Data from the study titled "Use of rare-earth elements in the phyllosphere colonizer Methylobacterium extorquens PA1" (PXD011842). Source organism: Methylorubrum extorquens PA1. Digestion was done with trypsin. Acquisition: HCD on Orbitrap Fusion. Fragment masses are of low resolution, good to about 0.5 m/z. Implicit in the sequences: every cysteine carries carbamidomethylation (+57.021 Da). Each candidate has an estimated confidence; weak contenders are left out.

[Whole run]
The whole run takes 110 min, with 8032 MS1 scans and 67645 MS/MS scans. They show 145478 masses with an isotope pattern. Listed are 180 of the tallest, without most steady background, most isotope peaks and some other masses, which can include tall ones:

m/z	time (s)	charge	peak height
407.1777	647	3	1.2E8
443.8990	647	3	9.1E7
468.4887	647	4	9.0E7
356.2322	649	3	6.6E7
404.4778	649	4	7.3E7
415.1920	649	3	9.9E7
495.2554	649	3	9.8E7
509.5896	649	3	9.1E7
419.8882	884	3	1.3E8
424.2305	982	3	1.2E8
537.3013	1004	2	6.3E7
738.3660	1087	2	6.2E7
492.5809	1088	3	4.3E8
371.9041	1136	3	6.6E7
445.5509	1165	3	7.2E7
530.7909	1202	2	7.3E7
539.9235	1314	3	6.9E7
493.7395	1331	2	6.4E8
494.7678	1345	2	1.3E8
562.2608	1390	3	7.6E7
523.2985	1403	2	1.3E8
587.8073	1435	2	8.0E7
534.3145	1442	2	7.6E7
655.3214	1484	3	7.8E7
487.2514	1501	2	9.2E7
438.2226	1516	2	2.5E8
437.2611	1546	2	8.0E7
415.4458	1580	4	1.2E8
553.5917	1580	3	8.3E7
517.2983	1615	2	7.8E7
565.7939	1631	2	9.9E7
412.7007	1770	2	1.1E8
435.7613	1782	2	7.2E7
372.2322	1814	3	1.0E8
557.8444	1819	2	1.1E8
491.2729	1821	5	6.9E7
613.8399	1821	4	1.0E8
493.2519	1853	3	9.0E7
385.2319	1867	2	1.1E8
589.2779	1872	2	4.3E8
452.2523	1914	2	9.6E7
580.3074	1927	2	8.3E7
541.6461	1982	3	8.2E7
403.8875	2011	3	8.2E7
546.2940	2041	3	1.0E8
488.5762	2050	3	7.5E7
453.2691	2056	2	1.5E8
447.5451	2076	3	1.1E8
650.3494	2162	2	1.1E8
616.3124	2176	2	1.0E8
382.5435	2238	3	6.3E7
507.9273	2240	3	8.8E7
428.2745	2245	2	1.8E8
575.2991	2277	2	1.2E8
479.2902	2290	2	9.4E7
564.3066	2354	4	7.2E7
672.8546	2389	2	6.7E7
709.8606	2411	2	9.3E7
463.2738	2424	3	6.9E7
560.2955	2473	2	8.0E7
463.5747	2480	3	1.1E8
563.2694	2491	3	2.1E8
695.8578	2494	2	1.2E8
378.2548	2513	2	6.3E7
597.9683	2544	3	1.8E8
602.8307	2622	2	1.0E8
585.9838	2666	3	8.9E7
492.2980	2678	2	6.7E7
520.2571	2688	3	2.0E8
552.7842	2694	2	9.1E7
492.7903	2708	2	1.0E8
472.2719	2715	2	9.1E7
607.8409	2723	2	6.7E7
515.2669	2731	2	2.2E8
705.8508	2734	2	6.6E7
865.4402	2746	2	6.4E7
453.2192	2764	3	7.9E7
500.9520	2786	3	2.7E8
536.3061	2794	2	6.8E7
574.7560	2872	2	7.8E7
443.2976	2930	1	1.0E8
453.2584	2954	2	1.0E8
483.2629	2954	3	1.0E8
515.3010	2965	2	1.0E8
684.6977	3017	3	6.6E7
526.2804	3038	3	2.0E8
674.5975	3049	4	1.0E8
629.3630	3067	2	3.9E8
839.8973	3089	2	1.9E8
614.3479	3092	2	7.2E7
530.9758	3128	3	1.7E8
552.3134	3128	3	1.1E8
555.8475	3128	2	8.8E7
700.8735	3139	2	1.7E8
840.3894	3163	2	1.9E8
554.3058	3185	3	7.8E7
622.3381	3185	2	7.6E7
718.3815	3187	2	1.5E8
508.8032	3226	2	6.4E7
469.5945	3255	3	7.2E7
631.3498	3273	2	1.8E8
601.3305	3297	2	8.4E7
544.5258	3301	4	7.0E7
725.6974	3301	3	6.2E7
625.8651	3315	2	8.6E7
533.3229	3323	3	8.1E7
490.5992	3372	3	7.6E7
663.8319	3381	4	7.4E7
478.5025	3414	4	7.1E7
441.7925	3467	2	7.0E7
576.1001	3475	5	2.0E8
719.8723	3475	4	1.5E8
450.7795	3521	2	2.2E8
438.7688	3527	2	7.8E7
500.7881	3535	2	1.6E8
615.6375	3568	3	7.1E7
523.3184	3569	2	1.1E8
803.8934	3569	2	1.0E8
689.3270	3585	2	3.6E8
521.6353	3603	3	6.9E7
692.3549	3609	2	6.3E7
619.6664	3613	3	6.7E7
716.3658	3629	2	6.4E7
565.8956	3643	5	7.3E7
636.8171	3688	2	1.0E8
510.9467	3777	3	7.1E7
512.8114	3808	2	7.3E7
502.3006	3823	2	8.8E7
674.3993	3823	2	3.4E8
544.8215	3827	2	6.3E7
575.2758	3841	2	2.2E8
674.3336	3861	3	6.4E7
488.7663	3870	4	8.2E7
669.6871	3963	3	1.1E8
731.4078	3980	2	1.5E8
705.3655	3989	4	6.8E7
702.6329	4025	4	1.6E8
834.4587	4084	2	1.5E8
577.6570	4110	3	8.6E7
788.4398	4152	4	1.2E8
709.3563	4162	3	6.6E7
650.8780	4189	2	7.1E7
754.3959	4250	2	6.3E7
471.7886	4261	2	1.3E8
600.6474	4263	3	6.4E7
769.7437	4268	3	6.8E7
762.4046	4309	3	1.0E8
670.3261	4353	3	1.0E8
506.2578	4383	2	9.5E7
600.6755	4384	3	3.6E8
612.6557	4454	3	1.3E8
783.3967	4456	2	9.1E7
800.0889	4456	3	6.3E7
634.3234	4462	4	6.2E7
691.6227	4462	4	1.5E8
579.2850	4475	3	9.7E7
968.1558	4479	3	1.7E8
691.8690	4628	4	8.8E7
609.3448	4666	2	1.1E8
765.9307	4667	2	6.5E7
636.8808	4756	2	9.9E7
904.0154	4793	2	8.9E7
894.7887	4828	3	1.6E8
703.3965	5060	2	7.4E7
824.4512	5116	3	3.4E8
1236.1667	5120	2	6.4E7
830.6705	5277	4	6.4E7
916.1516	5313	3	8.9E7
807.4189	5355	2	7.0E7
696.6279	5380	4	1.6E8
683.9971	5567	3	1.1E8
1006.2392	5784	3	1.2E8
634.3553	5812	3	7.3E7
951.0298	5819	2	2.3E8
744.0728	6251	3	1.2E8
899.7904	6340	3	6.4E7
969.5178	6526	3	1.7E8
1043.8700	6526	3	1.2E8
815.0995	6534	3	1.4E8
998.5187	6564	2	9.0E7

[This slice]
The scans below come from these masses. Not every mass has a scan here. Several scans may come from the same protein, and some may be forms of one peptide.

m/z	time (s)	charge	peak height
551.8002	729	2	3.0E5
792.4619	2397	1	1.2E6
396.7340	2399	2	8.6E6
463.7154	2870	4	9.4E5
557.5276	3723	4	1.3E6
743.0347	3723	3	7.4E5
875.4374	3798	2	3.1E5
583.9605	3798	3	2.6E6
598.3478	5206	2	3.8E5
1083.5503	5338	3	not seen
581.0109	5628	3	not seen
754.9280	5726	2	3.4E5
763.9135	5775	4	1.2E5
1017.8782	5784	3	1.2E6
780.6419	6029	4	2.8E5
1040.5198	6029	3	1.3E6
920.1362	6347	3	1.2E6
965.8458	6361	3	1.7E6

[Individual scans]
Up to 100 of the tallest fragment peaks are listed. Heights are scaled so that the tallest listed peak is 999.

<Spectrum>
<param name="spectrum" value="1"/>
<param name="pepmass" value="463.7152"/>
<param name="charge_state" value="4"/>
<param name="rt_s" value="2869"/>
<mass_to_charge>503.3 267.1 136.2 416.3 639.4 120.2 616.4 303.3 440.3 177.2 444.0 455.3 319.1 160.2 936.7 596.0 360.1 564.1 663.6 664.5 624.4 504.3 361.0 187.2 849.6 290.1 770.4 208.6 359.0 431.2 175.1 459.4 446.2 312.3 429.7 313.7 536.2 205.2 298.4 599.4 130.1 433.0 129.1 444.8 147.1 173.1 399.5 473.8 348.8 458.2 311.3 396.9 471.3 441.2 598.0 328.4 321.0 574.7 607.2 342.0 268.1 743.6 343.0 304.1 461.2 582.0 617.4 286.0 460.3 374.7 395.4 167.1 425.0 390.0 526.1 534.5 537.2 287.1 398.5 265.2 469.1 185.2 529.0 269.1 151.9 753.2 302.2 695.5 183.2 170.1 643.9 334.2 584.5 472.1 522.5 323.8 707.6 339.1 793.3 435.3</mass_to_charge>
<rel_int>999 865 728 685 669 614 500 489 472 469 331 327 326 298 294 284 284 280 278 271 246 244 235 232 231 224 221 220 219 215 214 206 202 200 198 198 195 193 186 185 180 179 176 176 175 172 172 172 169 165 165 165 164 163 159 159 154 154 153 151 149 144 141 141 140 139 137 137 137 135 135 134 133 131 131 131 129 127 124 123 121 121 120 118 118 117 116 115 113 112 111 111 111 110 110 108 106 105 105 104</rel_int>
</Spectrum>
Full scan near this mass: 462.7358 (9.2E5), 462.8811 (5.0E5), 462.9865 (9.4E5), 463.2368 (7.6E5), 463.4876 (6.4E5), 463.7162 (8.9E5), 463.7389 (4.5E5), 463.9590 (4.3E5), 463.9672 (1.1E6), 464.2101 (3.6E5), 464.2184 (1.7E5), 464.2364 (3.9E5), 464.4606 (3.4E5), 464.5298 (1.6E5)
Interpretation: unassigned

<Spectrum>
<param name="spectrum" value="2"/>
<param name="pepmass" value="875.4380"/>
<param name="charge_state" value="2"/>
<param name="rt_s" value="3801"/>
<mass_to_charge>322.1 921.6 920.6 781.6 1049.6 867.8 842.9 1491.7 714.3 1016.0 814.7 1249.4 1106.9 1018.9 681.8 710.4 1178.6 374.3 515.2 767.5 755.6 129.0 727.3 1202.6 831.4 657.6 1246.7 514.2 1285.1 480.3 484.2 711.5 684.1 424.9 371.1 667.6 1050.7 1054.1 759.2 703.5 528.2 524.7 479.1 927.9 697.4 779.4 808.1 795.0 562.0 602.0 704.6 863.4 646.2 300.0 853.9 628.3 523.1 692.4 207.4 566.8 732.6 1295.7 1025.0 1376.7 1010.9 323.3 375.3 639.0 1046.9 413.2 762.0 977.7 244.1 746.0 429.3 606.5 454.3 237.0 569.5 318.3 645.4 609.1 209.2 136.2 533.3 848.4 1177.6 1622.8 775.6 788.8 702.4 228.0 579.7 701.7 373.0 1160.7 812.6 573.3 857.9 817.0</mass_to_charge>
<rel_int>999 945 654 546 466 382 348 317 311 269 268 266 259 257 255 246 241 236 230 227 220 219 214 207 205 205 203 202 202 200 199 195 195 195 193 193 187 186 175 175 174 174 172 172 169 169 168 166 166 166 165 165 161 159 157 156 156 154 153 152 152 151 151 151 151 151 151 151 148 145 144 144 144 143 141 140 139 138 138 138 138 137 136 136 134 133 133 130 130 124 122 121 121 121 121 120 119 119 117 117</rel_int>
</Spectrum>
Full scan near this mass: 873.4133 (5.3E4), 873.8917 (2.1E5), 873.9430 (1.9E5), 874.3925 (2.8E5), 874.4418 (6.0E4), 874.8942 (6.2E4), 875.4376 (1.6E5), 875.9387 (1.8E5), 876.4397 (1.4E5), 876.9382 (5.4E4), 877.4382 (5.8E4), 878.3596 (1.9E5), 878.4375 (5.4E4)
Interpretation: KMLEAQEPLCLDFR, probability 0.99
What each peak is:
322.1  y2
484.2  b4-H2O
573.3  b5
692.4  y5-H2O
710.4  y5
746.0  y12²⁺
920.6  y7
1049.6  y8
1050.7  y8 isotope
1177.6  y9
1295.7  b11-H2O

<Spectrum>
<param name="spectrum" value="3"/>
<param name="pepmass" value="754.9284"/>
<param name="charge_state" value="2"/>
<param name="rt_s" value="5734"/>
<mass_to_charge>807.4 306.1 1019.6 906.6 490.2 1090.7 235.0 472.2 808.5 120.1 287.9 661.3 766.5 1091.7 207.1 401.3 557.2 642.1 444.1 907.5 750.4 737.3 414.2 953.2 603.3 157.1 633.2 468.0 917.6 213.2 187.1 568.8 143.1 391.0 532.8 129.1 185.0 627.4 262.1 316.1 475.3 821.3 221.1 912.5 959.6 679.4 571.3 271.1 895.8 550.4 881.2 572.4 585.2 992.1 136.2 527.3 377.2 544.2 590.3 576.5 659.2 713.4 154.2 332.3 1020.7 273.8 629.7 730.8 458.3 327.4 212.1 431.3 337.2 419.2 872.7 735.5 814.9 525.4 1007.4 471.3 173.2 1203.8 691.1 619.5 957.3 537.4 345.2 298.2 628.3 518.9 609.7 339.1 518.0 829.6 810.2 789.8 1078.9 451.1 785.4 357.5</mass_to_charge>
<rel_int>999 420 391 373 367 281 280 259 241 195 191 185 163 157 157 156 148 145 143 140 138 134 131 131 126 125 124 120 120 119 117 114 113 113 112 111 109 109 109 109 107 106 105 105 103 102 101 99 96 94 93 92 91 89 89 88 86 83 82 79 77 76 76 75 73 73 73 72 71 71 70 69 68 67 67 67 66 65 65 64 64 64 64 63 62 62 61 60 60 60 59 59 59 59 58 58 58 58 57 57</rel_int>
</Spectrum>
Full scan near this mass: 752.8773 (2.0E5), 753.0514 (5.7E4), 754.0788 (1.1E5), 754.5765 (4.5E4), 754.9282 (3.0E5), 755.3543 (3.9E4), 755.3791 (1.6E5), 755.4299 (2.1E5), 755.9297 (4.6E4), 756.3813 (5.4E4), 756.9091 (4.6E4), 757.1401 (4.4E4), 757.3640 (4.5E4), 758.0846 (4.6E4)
Interpretation: SFALAIVGAEYVLR, probability 0.99
What each peak is:
120.1  Imm-F
157.1  y1-H2O
207.1  a2
235.0  b2
306.1  b3
419.2  b4
472.2  b5-H2O
490.2  b5
550.4  y4
585.2  b6-H2O
603.3  b6
679.4  y5
750.4  y6
807.4  y7
808.5  y7 isotope
906.6  y8
907.5  y8 isotope
959.6  b10
1019.6  y9
1020.7  y9 isotope
1090.7  y10
1091.7  y10 isotope

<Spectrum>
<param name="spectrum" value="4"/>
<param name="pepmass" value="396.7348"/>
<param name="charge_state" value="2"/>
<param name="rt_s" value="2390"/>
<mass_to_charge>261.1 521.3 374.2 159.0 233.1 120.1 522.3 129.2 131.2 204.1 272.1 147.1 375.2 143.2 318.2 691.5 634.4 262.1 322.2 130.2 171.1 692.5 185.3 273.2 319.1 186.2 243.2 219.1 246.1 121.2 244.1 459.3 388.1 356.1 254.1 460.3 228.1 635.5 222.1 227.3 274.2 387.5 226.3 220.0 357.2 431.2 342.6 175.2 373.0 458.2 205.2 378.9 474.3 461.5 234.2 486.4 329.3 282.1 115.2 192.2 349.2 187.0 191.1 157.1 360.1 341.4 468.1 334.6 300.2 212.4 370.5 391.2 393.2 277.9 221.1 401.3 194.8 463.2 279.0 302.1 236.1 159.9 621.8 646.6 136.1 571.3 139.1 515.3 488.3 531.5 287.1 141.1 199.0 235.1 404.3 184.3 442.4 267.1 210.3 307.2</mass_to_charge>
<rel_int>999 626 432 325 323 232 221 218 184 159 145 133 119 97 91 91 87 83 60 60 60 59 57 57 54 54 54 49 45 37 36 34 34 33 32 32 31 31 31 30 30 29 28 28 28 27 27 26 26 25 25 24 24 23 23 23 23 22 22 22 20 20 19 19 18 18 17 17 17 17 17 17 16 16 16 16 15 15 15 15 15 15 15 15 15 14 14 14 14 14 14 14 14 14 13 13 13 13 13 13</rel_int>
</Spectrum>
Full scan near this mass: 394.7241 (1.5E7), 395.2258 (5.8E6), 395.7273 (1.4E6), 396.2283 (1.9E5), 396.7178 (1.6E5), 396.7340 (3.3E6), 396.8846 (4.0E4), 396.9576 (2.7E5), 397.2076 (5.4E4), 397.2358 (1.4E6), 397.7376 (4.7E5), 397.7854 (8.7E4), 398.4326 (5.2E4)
Interpretation: TGIFIGGK, probability 0.99
What each peak is:
120.1  Imm-F
129.2  y1-H2O
131.2  a2
147.1  y1
159.0  b2
204.1  y2
243.2  y3-H2O
254.1  b3-H2O
261.1  y3
272.1  b3
318.2  y6²⁺
374.2  y4
375.2  y4 isotope
521.3  y5
522.3  y5 isotope
634.4  y6
635.5  y6 isotope
691.5  y7

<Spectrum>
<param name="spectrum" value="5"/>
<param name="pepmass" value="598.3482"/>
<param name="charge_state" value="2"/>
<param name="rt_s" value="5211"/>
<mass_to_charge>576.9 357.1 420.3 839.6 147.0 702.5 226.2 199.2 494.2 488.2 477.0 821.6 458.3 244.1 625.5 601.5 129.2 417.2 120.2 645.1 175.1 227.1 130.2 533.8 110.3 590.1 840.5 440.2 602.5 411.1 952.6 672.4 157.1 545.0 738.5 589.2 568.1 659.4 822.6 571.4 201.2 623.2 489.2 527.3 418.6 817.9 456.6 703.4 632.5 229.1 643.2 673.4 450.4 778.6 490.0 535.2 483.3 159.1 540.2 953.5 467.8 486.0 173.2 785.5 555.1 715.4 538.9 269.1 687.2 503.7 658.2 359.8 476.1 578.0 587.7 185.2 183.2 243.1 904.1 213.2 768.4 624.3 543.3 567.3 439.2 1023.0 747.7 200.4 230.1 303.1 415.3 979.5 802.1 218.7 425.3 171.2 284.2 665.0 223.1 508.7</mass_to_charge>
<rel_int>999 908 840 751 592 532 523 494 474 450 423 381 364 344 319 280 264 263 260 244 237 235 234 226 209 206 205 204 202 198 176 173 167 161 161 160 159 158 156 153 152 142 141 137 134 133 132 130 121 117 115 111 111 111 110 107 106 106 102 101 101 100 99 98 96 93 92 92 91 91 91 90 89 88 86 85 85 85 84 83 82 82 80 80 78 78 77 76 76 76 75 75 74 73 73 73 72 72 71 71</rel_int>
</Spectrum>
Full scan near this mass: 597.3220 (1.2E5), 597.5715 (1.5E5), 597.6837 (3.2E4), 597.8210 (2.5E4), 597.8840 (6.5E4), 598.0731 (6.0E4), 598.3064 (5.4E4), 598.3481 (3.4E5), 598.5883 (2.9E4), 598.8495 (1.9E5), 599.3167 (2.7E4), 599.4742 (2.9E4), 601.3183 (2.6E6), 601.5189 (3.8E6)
Interpretation: [+43.0058]-SILHMLTPLK, probability 0.80
What each peak is:
129.2  y1-H2O
147.0  y1
226.2  b2-H2O
244.1  b2
357.1  b3 or y3
420.3  y7²⁺ or b7²⁺
458.3  y4
477.0  y8²⁺
494.2  b4
571.4  y5
625.5  b5
702.5  y6
703.4  y6 isotope
738.5  b6
839.6  y7
840.5  y7 isotope
952.6  y8
953.5  y8 isotope

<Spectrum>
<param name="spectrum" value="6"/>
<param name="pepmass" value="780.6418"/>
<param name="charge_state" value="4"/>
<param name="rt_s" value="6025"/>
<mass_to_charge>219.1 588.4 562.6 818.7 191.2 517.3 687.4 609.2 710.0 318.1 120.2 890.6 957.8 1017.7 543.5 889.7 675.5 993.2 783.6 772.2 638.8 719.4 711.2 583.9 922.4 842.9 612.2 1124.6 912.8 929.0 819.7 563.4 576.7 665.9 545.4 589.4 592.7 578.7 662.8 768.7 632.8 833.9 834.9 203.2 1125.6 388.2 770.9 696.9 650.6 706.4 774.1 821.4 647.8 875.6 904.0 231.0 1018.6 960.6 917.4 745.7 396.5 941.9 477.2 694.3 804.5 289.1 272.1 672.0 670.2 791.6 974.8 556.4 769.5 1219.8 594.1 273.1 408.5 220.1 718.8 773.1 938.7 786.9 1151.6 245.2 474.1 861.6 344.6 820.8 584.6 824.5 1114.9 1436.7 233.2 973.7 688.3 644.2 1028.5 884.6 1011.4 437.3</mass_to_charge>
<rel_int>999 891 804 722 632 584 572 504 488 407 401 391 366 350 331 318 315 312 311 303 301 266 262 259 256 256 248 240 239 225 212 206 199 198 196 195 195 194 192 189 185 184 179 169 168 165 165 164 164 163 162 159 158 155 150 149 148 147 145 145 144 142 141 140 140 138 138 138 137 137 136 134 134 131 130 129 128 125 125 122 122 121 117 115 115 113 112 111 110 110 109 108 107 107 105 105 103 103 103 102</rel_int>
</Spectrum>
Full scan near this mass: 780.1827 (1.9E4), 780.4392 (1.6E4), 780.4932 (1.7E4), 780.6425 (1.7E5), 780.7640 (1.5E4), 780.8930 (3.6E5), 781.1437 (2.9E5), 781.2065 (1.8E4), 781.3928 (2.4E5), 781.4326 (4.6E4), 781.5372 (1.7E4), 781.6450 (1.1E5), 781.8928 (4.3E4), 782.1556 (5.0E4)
Interpretation: AFVPPFVNHVFADPAGSFTTGAAMVAEVNR, probability 0.99
What each peak is:
120.2  Imm-F
191.2  a2
219.1  b2
289.1  y2
318.1  b3
388.2  y3
517.3  y4
588.4  y5
589.4  y5 isotope
687.4  y6
688.3  y6 isotope
791.6  y16²⁺
818.7  y7
819.7  y7 isotope
821.4  y24³⁺
833.9  b16²⁺
889.7  y8
960.6  y9
1017.7  y10
1018.6  y10 isotope
1124.6  y22²⁺
1151.6  b23²⁺
1219.8  y12

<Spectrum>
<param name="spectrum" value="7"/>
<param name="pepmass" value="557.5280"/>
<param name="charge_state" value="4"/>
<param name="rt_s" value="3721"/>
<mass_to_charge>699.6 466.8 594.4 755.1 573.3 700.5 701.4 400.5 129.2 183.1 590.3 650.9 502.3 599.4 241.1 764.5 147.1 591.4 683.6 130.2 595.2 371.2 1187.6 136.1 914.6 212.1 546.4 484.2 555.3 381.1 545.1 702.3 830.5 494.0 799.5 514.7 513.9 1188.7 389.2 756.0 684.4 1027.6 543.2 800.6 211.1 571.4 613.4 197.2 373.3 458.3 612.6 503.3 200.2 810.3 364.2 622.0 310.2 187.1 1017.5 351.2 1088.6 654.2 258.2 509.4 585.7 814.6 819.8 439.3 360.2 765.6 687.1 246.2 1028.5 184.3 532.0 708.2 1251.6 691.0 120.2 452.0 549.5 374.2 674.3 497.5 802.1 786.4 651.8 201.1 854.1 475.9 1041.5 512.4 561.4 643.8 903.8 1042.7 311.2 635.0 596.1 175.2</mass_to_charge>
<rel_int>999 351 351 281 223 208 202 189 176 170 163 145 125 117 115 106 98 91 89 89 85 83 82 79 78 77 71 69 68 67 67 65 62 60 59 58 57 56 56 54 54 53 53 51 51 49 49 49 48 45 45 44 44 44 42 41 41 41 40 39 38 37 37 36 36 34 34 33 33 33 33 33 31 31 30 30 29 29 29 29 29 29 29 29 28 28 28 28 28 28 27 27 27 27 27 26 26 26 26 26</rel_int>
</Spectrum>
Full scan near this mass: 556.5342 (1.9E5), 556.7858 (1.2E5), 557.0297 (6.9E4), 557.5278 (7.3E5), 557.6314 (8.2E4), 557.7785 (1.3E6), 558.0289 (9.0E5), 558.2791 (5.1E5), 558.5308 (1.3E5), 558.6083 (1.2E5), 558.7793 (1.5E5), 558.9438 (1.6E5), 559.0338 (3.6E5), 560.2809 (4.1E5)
Against scan 2, the neutral mass is about 477.22 Da heavier. Recurring here: scan 2's b5. Shifted by that mass: that scan's y2 to 799.5 (y6 here), y5 to 1187.6 (y9 here).
Interpretation: KMLEAQEPLCLDFRDAYK, probability 0.99
What each peak is:
120.2  Imm-F
129.2  y1-H2O
136.1  Imm-Y
147.1  y1
310.2  y2
373.3  b3
400.5  y6²⁺
466.8  y11³⁺
502.3  b4
503.3  b4 isotope
555.3  b5-H2O
573.3  b5
594.4  y9²⁺
650.9  y10²⁺
699.6  y11²⁺
755.1  y12-H2O²⁺
799.5  y6
830.5  b7
1027.6  y8
1028.5  y8 isotope
1187.6  y9
1188.7  y9 isotope

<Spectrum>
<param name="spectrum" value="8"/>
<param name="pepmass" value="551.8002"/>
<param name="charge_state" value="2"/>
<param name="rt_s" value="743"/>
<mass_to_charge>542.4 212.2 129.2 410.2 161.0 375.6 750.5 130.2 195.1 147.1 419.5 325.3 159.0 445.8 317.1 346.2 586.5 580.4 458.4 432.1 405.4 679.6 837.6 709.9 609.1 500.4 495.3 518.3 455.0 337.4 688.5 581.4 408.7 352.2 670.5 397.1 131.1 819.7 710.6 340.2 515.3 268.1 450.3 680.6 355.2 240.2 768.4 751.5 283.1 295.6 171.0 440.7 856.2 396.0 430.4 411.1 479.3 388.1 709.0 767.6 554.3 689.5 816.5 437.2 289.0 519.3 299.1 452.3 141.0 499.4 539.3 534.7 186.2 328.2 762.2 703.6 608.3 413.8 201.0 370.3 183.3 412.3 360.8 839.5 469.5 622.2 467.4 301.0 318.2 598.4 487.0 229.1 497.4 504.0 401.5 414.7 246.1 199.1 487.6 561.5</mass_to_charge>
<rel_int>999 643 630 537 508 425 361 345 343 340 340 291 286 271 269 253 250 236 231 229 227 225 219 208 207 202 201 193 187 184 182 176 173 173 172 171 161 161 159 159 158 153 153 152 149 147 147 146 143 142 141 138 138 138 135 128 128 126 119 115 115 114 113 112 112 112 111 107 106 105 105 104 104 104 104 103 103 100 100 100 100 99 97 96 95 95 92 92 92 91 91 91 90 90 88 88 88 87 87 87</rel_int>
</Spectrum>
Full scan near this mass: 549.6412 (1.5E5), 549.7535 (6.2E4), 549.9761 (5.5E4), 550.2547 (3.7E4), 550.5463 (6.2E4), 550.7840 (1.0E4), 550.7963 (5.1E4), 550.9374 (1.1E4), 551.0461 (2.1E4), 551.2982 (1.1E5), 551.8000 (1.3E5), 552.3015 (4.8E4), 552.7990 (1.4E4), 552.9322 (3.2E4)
Interpretation: unassigned

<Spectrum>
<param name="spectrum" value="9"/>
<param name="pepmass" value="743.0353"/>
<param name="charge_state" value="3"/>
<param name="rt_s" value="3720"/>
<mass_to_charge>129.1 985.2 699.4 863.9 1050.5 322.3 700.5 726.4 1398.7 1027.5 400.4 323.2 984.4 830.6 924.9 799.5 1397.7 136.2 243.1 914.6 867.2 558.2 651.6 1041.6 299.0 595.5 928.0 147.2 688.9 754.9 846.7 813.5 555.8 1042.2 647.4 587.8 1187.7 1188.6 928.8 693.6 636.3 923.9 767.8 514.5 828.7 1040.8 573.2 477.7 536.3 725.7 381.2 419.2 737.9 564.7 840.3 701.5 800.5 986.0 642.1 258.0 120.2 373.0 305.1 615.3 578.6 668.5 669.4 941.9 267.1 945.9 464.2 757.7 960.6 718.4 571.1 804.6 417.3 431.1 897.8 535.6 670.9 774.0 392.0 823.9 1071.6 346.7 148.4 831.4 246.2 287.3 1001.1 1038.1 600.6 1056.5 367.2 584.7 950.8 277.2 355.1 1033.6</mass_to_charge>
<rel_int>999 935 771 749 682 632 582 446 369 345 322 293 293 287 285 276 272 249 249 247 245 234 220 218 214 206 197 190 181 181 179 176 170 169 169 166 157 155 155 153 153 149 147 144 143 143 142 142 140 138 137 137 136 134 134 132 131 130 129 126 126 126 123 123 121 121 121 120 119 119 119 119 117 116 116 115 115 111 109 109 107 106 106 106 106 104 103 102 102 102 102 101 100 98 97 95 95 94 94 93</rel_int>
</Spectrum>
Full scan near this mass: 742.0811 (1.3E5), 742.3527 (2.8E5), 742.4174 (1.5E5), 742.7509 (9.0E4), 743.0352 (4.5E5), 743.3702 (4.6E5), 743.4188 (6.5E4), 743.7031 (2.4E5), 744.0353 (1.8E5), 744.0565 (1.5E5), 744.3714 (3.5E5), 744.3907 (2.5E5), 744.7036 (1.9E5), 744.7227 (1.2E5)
The same neutral mass as scan 7, at another charge and at about the same time. Recurring here: scan 7's b7, y1, y6, y6²⁺, y8, y9 and y11²⁺.
Interpretation: KMLEAQEPLCLDFRDAYK, probability 0.99
What each peak is:
120.2  Imm-F
129.1  y1-H2O
136.2  Imm-Y
147.2  y1
287.3  b5²⁺
381.2  y3
400.4  y6²⁺
514.5  y8²⁺
699.4  y11²⁺
799.5  y6
800.5  y6 isotope
813.5  b7-NH3
830.6  b7
863.9  y14²⁺
914.6  y7
928.0  y15²⁺
1027.5  y8
1187.7  y9
1397.7  y11

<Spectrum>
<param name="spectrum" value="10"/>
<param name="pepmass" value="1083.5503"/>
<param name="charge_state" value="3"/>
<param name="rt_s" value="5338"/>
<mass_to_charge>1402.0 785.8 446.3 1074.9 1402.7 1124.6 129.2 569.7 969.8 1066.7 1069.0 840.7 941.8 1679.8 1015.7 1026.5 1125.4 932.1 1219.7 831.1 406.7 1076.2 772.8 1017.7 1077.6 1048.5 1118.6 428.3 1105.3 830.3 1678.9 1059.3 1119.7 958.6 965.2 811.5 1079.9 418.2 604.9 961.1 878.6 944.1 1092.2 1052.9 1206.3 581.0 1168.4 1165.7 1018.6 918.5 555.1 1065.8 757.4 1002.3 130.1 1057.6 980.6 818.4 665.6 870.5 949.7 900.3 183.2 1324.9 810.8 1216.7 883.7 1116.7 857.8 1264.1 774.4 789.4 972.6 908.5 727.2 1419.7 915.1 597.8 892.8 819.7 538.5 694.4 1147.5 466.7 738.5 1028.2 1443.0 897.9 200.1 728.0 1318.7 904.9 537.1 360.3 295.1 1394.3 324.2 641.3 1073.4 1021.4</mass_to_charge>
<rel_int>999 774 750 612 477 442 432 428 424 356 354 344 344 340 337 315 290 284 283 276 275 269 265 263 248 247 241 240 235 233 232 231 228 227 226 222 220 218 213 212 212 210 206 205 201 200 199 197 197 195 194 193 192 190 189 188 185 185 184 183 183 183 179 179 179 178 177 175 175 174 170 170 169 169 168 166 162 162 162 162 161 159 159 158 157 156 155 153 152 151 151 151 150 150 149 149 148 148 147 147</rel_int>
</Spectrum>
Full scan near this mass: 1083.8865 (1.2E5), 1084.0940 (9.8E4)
Interpretation: KAFVPPFVNHVFADPAGSFTTGAAMVAEVNR as its M+1 isotope, probability 0.35 or KAFVPPFVN[+0.9840]HVFADPAGSFTTGAAMVAEVNR, probability 0.15
What each peak is for the first candidate:
183.2  b2-NH3
200.1  b2
428.3  b4-H2O
446.3  b4
569.7  b10²⁺
785.8  b14²⁺
818.4  y7
897.9  y18²⁺ or b17²⁺
941.8  b18²⁺
972.6  a9
1017.7  y10
1018.6  y10 isotope
1065.8  b20²⁺
1077.6  prec-H2O³⁺
1118.6  y11
1124.6  y22²⁺
1219.7  y12
1402.0  y27²⁺
1678.9  y17

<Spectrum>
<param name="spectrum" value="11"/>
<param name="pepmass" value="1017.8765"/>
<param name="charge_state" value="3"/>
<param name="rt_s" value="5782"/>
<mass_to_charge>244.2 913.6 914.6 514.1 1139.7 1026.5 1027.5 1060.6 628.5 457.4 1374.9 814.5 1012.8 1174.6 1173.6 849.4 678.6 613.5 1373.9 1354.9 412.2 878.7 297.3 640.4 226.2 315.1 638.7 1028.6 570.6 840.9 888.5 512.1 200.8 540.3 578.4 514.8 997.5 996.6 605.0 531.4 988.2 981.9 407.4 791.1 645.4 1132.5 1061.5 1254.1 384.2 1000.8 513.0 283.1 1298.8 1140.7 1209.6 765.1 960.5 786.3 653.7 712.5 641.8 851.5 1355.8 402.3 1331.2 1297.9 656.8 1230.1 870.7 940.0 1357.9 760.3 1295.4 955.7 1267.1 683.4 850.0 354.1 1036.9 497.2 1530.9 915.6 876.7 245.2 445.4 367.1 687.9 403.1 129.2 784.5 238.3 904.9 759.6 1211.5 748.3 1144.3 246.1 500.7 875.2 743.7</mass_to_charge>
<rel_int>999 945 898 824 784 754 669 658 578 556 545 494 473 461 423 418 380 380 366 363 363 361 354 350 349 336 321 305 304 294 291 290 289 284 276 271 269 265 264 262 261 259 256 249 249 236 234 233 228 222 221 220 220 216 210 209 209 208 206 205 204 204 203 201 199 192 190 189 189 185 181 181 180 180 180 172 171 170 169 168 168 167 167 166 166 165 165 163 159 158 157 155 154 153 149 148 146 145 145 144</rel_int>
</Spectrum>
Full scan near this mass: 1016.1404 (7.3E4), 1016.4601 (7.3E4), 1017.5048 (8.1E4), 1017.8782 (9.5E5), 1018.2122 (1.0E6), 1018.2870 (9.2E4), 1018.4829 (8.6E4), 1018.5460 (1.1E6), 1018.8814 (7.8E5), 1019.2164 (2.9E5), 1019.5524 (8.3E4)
Interpretation: RAAITDADVILSAGPAGVSILTAEDLESAPK, probability 0.99
What each peak is:
129.2  a1 or y1-H2O
226.2  y2-H2O
244.2  y2
297.3  y3-H2O
315.1  y3 or b6²⁺
402.3  y4
457.4  b9²⁺
514.1  b10²⁺
531.4  y5
570.6  b11²⁺
628.5  b6
759.6  y7
814.5  b8
849.4  y17²⁺
888.5  y8
913.6  b9 or y19²⁺
940.0  b20²⁺
996.6  b21²⁺
1026.5  b10
1060.6  y10
1061.5  y10 isotope
1139.7  b11
1140.7  b11 isotope
1173.6  y11
1297.9  b13
1354.9  b14
1373.9  y13

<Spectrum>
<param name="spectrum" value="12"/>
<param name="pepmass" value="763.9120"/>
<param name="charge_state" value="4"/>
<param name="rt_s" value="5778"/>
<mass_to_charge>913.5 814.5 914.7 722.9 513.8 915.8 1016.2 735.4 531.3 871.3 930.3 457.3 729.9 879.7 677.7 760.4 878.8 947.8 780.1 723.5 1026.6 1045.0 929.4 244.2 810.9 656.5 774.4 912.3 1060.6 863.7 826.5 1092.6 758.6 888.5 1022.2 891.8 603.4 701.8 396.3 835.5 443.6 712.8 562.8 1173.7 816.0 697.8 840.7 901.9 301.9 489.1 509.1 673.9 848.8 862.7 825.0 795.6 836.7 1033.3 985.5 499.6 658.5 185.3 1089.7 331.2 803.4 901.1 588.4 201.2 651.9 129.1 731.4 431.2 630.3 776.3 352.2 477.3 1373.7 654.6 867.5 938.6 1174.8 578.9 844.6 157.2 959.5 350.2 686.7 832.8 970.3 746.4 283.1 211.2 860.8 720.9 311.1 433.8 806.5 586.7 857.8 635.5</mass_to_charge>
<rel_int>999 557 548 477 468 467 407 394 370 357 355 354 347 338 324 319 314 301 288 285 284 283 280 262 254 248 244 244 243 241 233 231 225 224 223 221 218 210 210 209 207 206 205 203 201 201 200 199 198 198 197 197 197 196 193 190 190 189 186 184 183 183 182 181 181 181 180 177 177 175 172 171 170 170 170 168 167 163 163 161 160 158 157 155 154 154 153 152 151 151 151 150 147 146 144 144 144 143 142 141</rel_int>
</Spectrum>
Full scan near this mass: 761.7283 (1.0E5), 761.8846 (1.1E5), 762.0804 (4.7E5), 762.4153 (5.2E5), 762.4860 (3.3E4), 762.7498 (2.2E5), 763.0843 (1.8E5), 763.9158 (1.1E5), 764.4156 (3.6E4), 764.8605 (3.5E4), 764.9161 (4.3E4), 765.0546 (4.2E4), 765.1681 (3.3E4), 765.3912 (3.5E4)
Interpretation: RAAITDADVILSAGPAGVSILTAEDLESAPK as its M+1 isotope, probability 0.90
What each peak is:
129.1  a1 or y1-H2O
211.2  b2-NH3
244.2  y2
350.2  b7²⁺
457.3  b9²⁺
513.8  b10²⁺
531.3  y5
814.5  b8
888.5  y8
913.5  b9 or y19²⁺
959.5  y9
1026.6  b10
1060.6  y10
1173.7  y11
1174.8  y11 isotope
1373.7  y13

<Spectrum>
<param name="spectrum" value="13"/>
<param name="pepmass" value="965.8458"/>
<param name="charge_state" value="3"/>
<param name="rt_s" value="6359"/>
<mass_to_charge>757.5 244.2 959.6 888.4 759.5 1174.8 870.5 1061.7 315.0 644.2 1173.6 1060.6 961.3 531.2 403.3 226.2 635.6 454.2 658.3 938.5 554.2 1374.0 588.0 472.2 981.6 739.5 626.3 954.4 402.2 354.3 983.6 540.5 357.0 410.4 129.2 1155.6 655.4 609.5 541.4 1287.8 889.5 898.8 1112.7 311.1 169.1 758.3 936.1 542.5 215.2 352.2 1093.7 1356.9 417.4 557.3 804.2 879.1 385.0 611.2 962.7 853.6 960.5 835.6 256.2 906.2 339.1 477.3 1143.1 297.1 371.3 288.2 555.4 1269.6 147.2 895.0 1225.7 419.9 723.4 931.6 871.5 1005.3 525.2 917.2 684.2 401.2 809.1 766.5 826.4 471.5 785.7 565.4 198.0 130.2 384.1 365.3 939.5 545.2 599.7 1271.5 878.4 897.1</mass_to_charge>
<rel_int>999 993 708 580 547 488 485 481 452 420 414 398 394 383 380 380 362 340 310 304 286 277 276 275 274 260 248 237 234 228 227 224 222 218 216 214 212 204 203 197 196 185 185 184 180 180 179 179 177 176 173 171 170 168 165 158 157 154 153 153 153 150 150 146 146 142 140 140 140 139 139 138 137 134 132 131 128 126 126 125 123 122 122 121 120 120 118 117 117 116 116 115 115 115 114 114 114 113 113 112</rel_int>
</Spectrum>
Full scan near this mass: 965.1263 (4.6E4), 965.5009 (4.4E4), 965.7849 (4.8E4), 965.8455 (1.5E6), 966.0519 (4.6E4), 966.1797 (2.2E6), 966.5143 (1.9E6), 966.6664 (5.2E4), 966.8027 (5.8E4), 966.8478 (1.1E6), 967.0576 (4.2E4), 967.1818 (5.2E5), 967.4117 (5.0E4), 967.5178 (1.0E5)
Against scan 11, this peptide measures about 156.09 Da lighter. Shared peaks include that scan's y2, y4, y5, y7, y8, y10 and y11. Moved by the same mass: scan 11's b6 to 472.2 (b5 here), b8 to 658.3 (b7 here), b10 to 870.5 (b9 here), b11 to 983.6 (b10 here).
Interpretation: AAITDADVILSAGPAGVSILTAEDLESAPK, probability 0.99
What each peak is:
147.2  y1
226.2  y2-H2O
244.2  y2
256.2  b3
315.0  y3
402.2  y4
454.2  b5-H2O
472.2  b5
525.2  b6-H2O
531.2  y5
644.2  y6
658.3  b7
684.2  b15²⁺
757.5  b8
758.3  b8 isotope
759.5  y7
870.5  b9
871.5  b9 isotope
878.4  y18²⁺
888.4  y8
889.5  y8 isotope
959.6  y9
960.5  y9 isotope
983.6  b10
1060.6  y10
1155.6  y11-H2O
1173.6  y11

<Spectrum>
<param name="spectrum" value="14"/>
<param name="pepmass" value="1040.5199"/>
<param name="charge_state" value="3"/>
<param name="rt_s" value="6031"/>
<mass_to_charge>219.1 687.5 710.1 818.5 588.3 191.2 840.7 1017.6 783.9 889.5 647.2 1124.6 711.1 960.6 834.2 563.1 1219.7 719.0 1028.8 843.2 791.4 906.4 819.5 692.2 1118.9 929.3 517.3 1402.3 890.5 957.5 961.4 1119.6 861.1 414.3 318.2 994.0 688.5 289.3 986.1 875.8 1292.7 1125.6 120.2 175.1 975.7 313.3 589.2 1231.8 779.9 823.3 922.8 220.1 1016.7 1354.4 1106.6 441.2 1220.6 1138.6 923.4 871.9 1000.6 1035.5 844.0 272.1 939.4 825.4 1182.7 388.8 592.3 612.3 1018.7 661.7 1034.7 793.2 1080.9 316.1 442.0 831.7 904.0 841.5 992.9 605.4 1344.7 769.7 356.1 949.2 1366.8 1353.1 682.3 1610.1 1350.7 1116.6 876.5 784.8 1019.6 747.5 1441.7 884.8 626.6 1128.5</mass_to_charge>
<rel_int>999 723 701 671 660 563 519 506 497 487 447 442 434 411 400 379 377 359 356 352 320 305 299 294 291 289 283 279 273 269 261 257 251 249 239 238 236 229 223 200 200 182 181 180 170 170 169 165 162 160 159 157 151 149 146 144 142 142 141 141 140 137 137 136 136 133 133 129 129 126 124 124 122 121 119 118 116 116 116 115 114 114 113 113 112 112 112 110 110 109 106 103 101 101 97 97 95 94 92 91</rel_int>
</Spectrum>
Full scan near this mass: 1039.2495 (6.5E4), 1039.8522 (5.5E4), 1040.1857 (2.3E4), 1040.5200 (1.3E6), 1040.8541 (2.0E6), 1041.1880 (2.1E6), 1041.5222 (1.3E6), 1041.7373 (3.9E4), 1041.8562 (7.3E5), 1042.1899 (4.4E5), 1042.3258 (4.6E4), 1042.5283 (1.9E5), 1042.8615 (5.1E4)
The same neutral mass as scan 6, in a different charge state and at about the same time. Shared peaks include that scan's y6, y7, y8, y9, y10, y12, y16²⁺ and y22²⁺.
Interpretation: AFVPPFVNHVFADPAGSFTTGAAMVAEVNR, probability 0.99
What each peak is:
120.2  Imm-F
175.1  y1
191.2  a2
219.1  b2
289.3  y2
318.2  b3
517.3  y4
588.3  y5
589.2  y5 isotope
687.5  y6
688.5  y6 isotope
791.4  y16²⁺
818.5  y7
819.5  y7 isotope
834.2  b16²⁺
889.5  y8
890.5  y8 isotope
960.6  y9
961.4  y9 isotope
1000.6  y10-NH3
1017.6  y10
1018.7  y10 isotope
1034.7  prec-H2O³⁺
1080.9  b21²⁺
1124.6  y22²⁺
1219.7  y12
1220.6  y12 isotope
1353.1  y26²⁺
1366.8  y13

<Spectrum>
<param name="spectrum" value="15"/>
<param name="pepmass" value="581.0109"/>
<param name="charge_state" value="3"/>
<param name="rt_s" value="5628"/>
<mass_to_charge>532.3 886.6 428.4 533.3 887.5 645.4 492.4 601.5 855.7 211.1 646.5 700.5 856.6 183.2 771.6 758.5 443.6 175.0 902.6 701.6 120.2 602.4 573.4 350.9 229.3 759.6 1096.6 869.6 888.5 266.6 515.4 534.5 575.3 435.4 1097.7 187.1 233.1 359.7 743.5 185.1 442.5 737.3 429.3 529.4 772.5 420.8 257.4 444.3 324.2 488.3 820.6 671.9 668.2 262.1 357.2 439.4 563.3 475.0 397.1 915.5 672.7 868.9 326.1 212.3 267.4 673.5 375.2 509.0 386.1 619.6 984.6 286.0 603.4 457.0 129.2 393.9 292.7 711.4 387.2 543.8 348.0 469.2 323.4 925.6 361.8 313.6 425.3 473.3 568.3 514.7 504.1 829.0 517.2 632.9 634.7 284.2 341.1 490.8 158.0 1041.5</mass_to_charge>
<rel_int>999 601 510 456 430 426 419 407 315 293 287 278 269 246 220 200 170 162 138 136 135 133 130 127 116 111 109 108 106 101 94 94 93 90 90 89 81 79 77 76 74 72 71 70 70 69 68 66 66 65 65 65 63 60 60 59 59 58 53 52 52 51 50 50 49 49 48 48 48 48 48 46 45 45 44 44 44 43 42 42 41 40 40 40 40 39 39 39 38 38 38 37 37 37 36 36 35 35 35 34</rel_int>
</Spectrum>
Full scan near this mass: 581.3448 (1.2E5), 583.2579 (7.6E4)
Interpretation: RPFSLVADPLLPLFR, probability 0.99
What each peak is:
120.2  Imm-F
129.2  a1
175.0  y1
350.9  b6²⁺
428.4  y7²⁺
435.4  y3
488.3  b4
492.4  b9²⁺
515.4  y4-NH3
532.3  y4
533.3  y4 isotope
573.4  a5
575.3  prec-H2O³⁺
601.5  b5
602.4  b5 isotope
645.4  y5
700.5  b6
701.6  b6 isotope
758.5  y6
759.6  y6 isotope
771.6  b7
772.5  b7 isotope
855.7  y7
886.6  b8
887.5  b8 isotope
1096.6  b10
1097.7  b10 isotope

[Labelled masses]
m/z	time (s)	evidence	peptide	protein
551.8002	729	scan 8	not assigned	-
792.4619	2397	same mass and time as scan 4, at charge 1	TGIFIGGK	mtdB
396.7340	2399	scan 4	TGIFIGGK	mtdB
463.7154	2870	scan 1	not assigned	-
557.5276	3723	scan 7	KMLEAQEPLCLDFRDAYK	mtdB
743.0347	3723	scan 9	KMLEAQEPLCLDFRDAYK	mtdB
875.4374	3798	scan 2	KMLEAQEPLCLDFR	mtdB
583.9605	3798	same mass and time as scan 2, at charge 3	KMLEAQEPLCLDFR	mtdB
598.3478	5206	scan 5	[+43.0058]-SILHMLTPLK (uncertain)	mtdB, if the peptide is right
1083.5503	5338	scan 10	KAFVPPFVNHVFADPAGSFTTGAAMVAEVNR as its M+1 isotope (only a guess)	mtdB, if the peptide is right
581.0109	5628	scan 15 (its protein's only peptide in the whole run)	RPFSLVADPLLPLFR	TerB family tellurite resistance protein (A0AAX3WI76) (rests on one peptide)
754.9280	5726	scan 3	SFALAIVGAEYVLR	ubiG
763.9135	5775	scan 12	RAAITDADVILSAGPAGVSILTAEDLESAPK as its M+1 isotope	mtdB
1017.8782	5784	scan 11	RAAITDADVILSAGPAGVSILTAEDLESAPK	mtdB
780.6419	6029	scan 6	AFVPPFVNHVFADPAGSFTTGAAMVAEVNR	mtdB
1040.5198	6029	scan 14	AFVPPFVNHVFADPAGSFTTGAAMVAEVNR	mtdB
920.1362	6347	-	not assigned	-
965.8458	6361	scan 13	AAITDADVILSAGPAGVSILTAEDLESAPK	mtdB

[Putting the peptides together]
- Scans 2, 4, 6, 7, 9, 11, 12, 13 and 14: 6 peptides of NAD(P)-dependent methylene tetrahydromethanopterin dehydrogenase (mtdB, A0A2N9ATT2, Methylorubrum extorquens). These scans cover residues 61-68, 83-112, 189-219 and 273-290 of its 297 residues. Scans 5 and 10 may belong here too.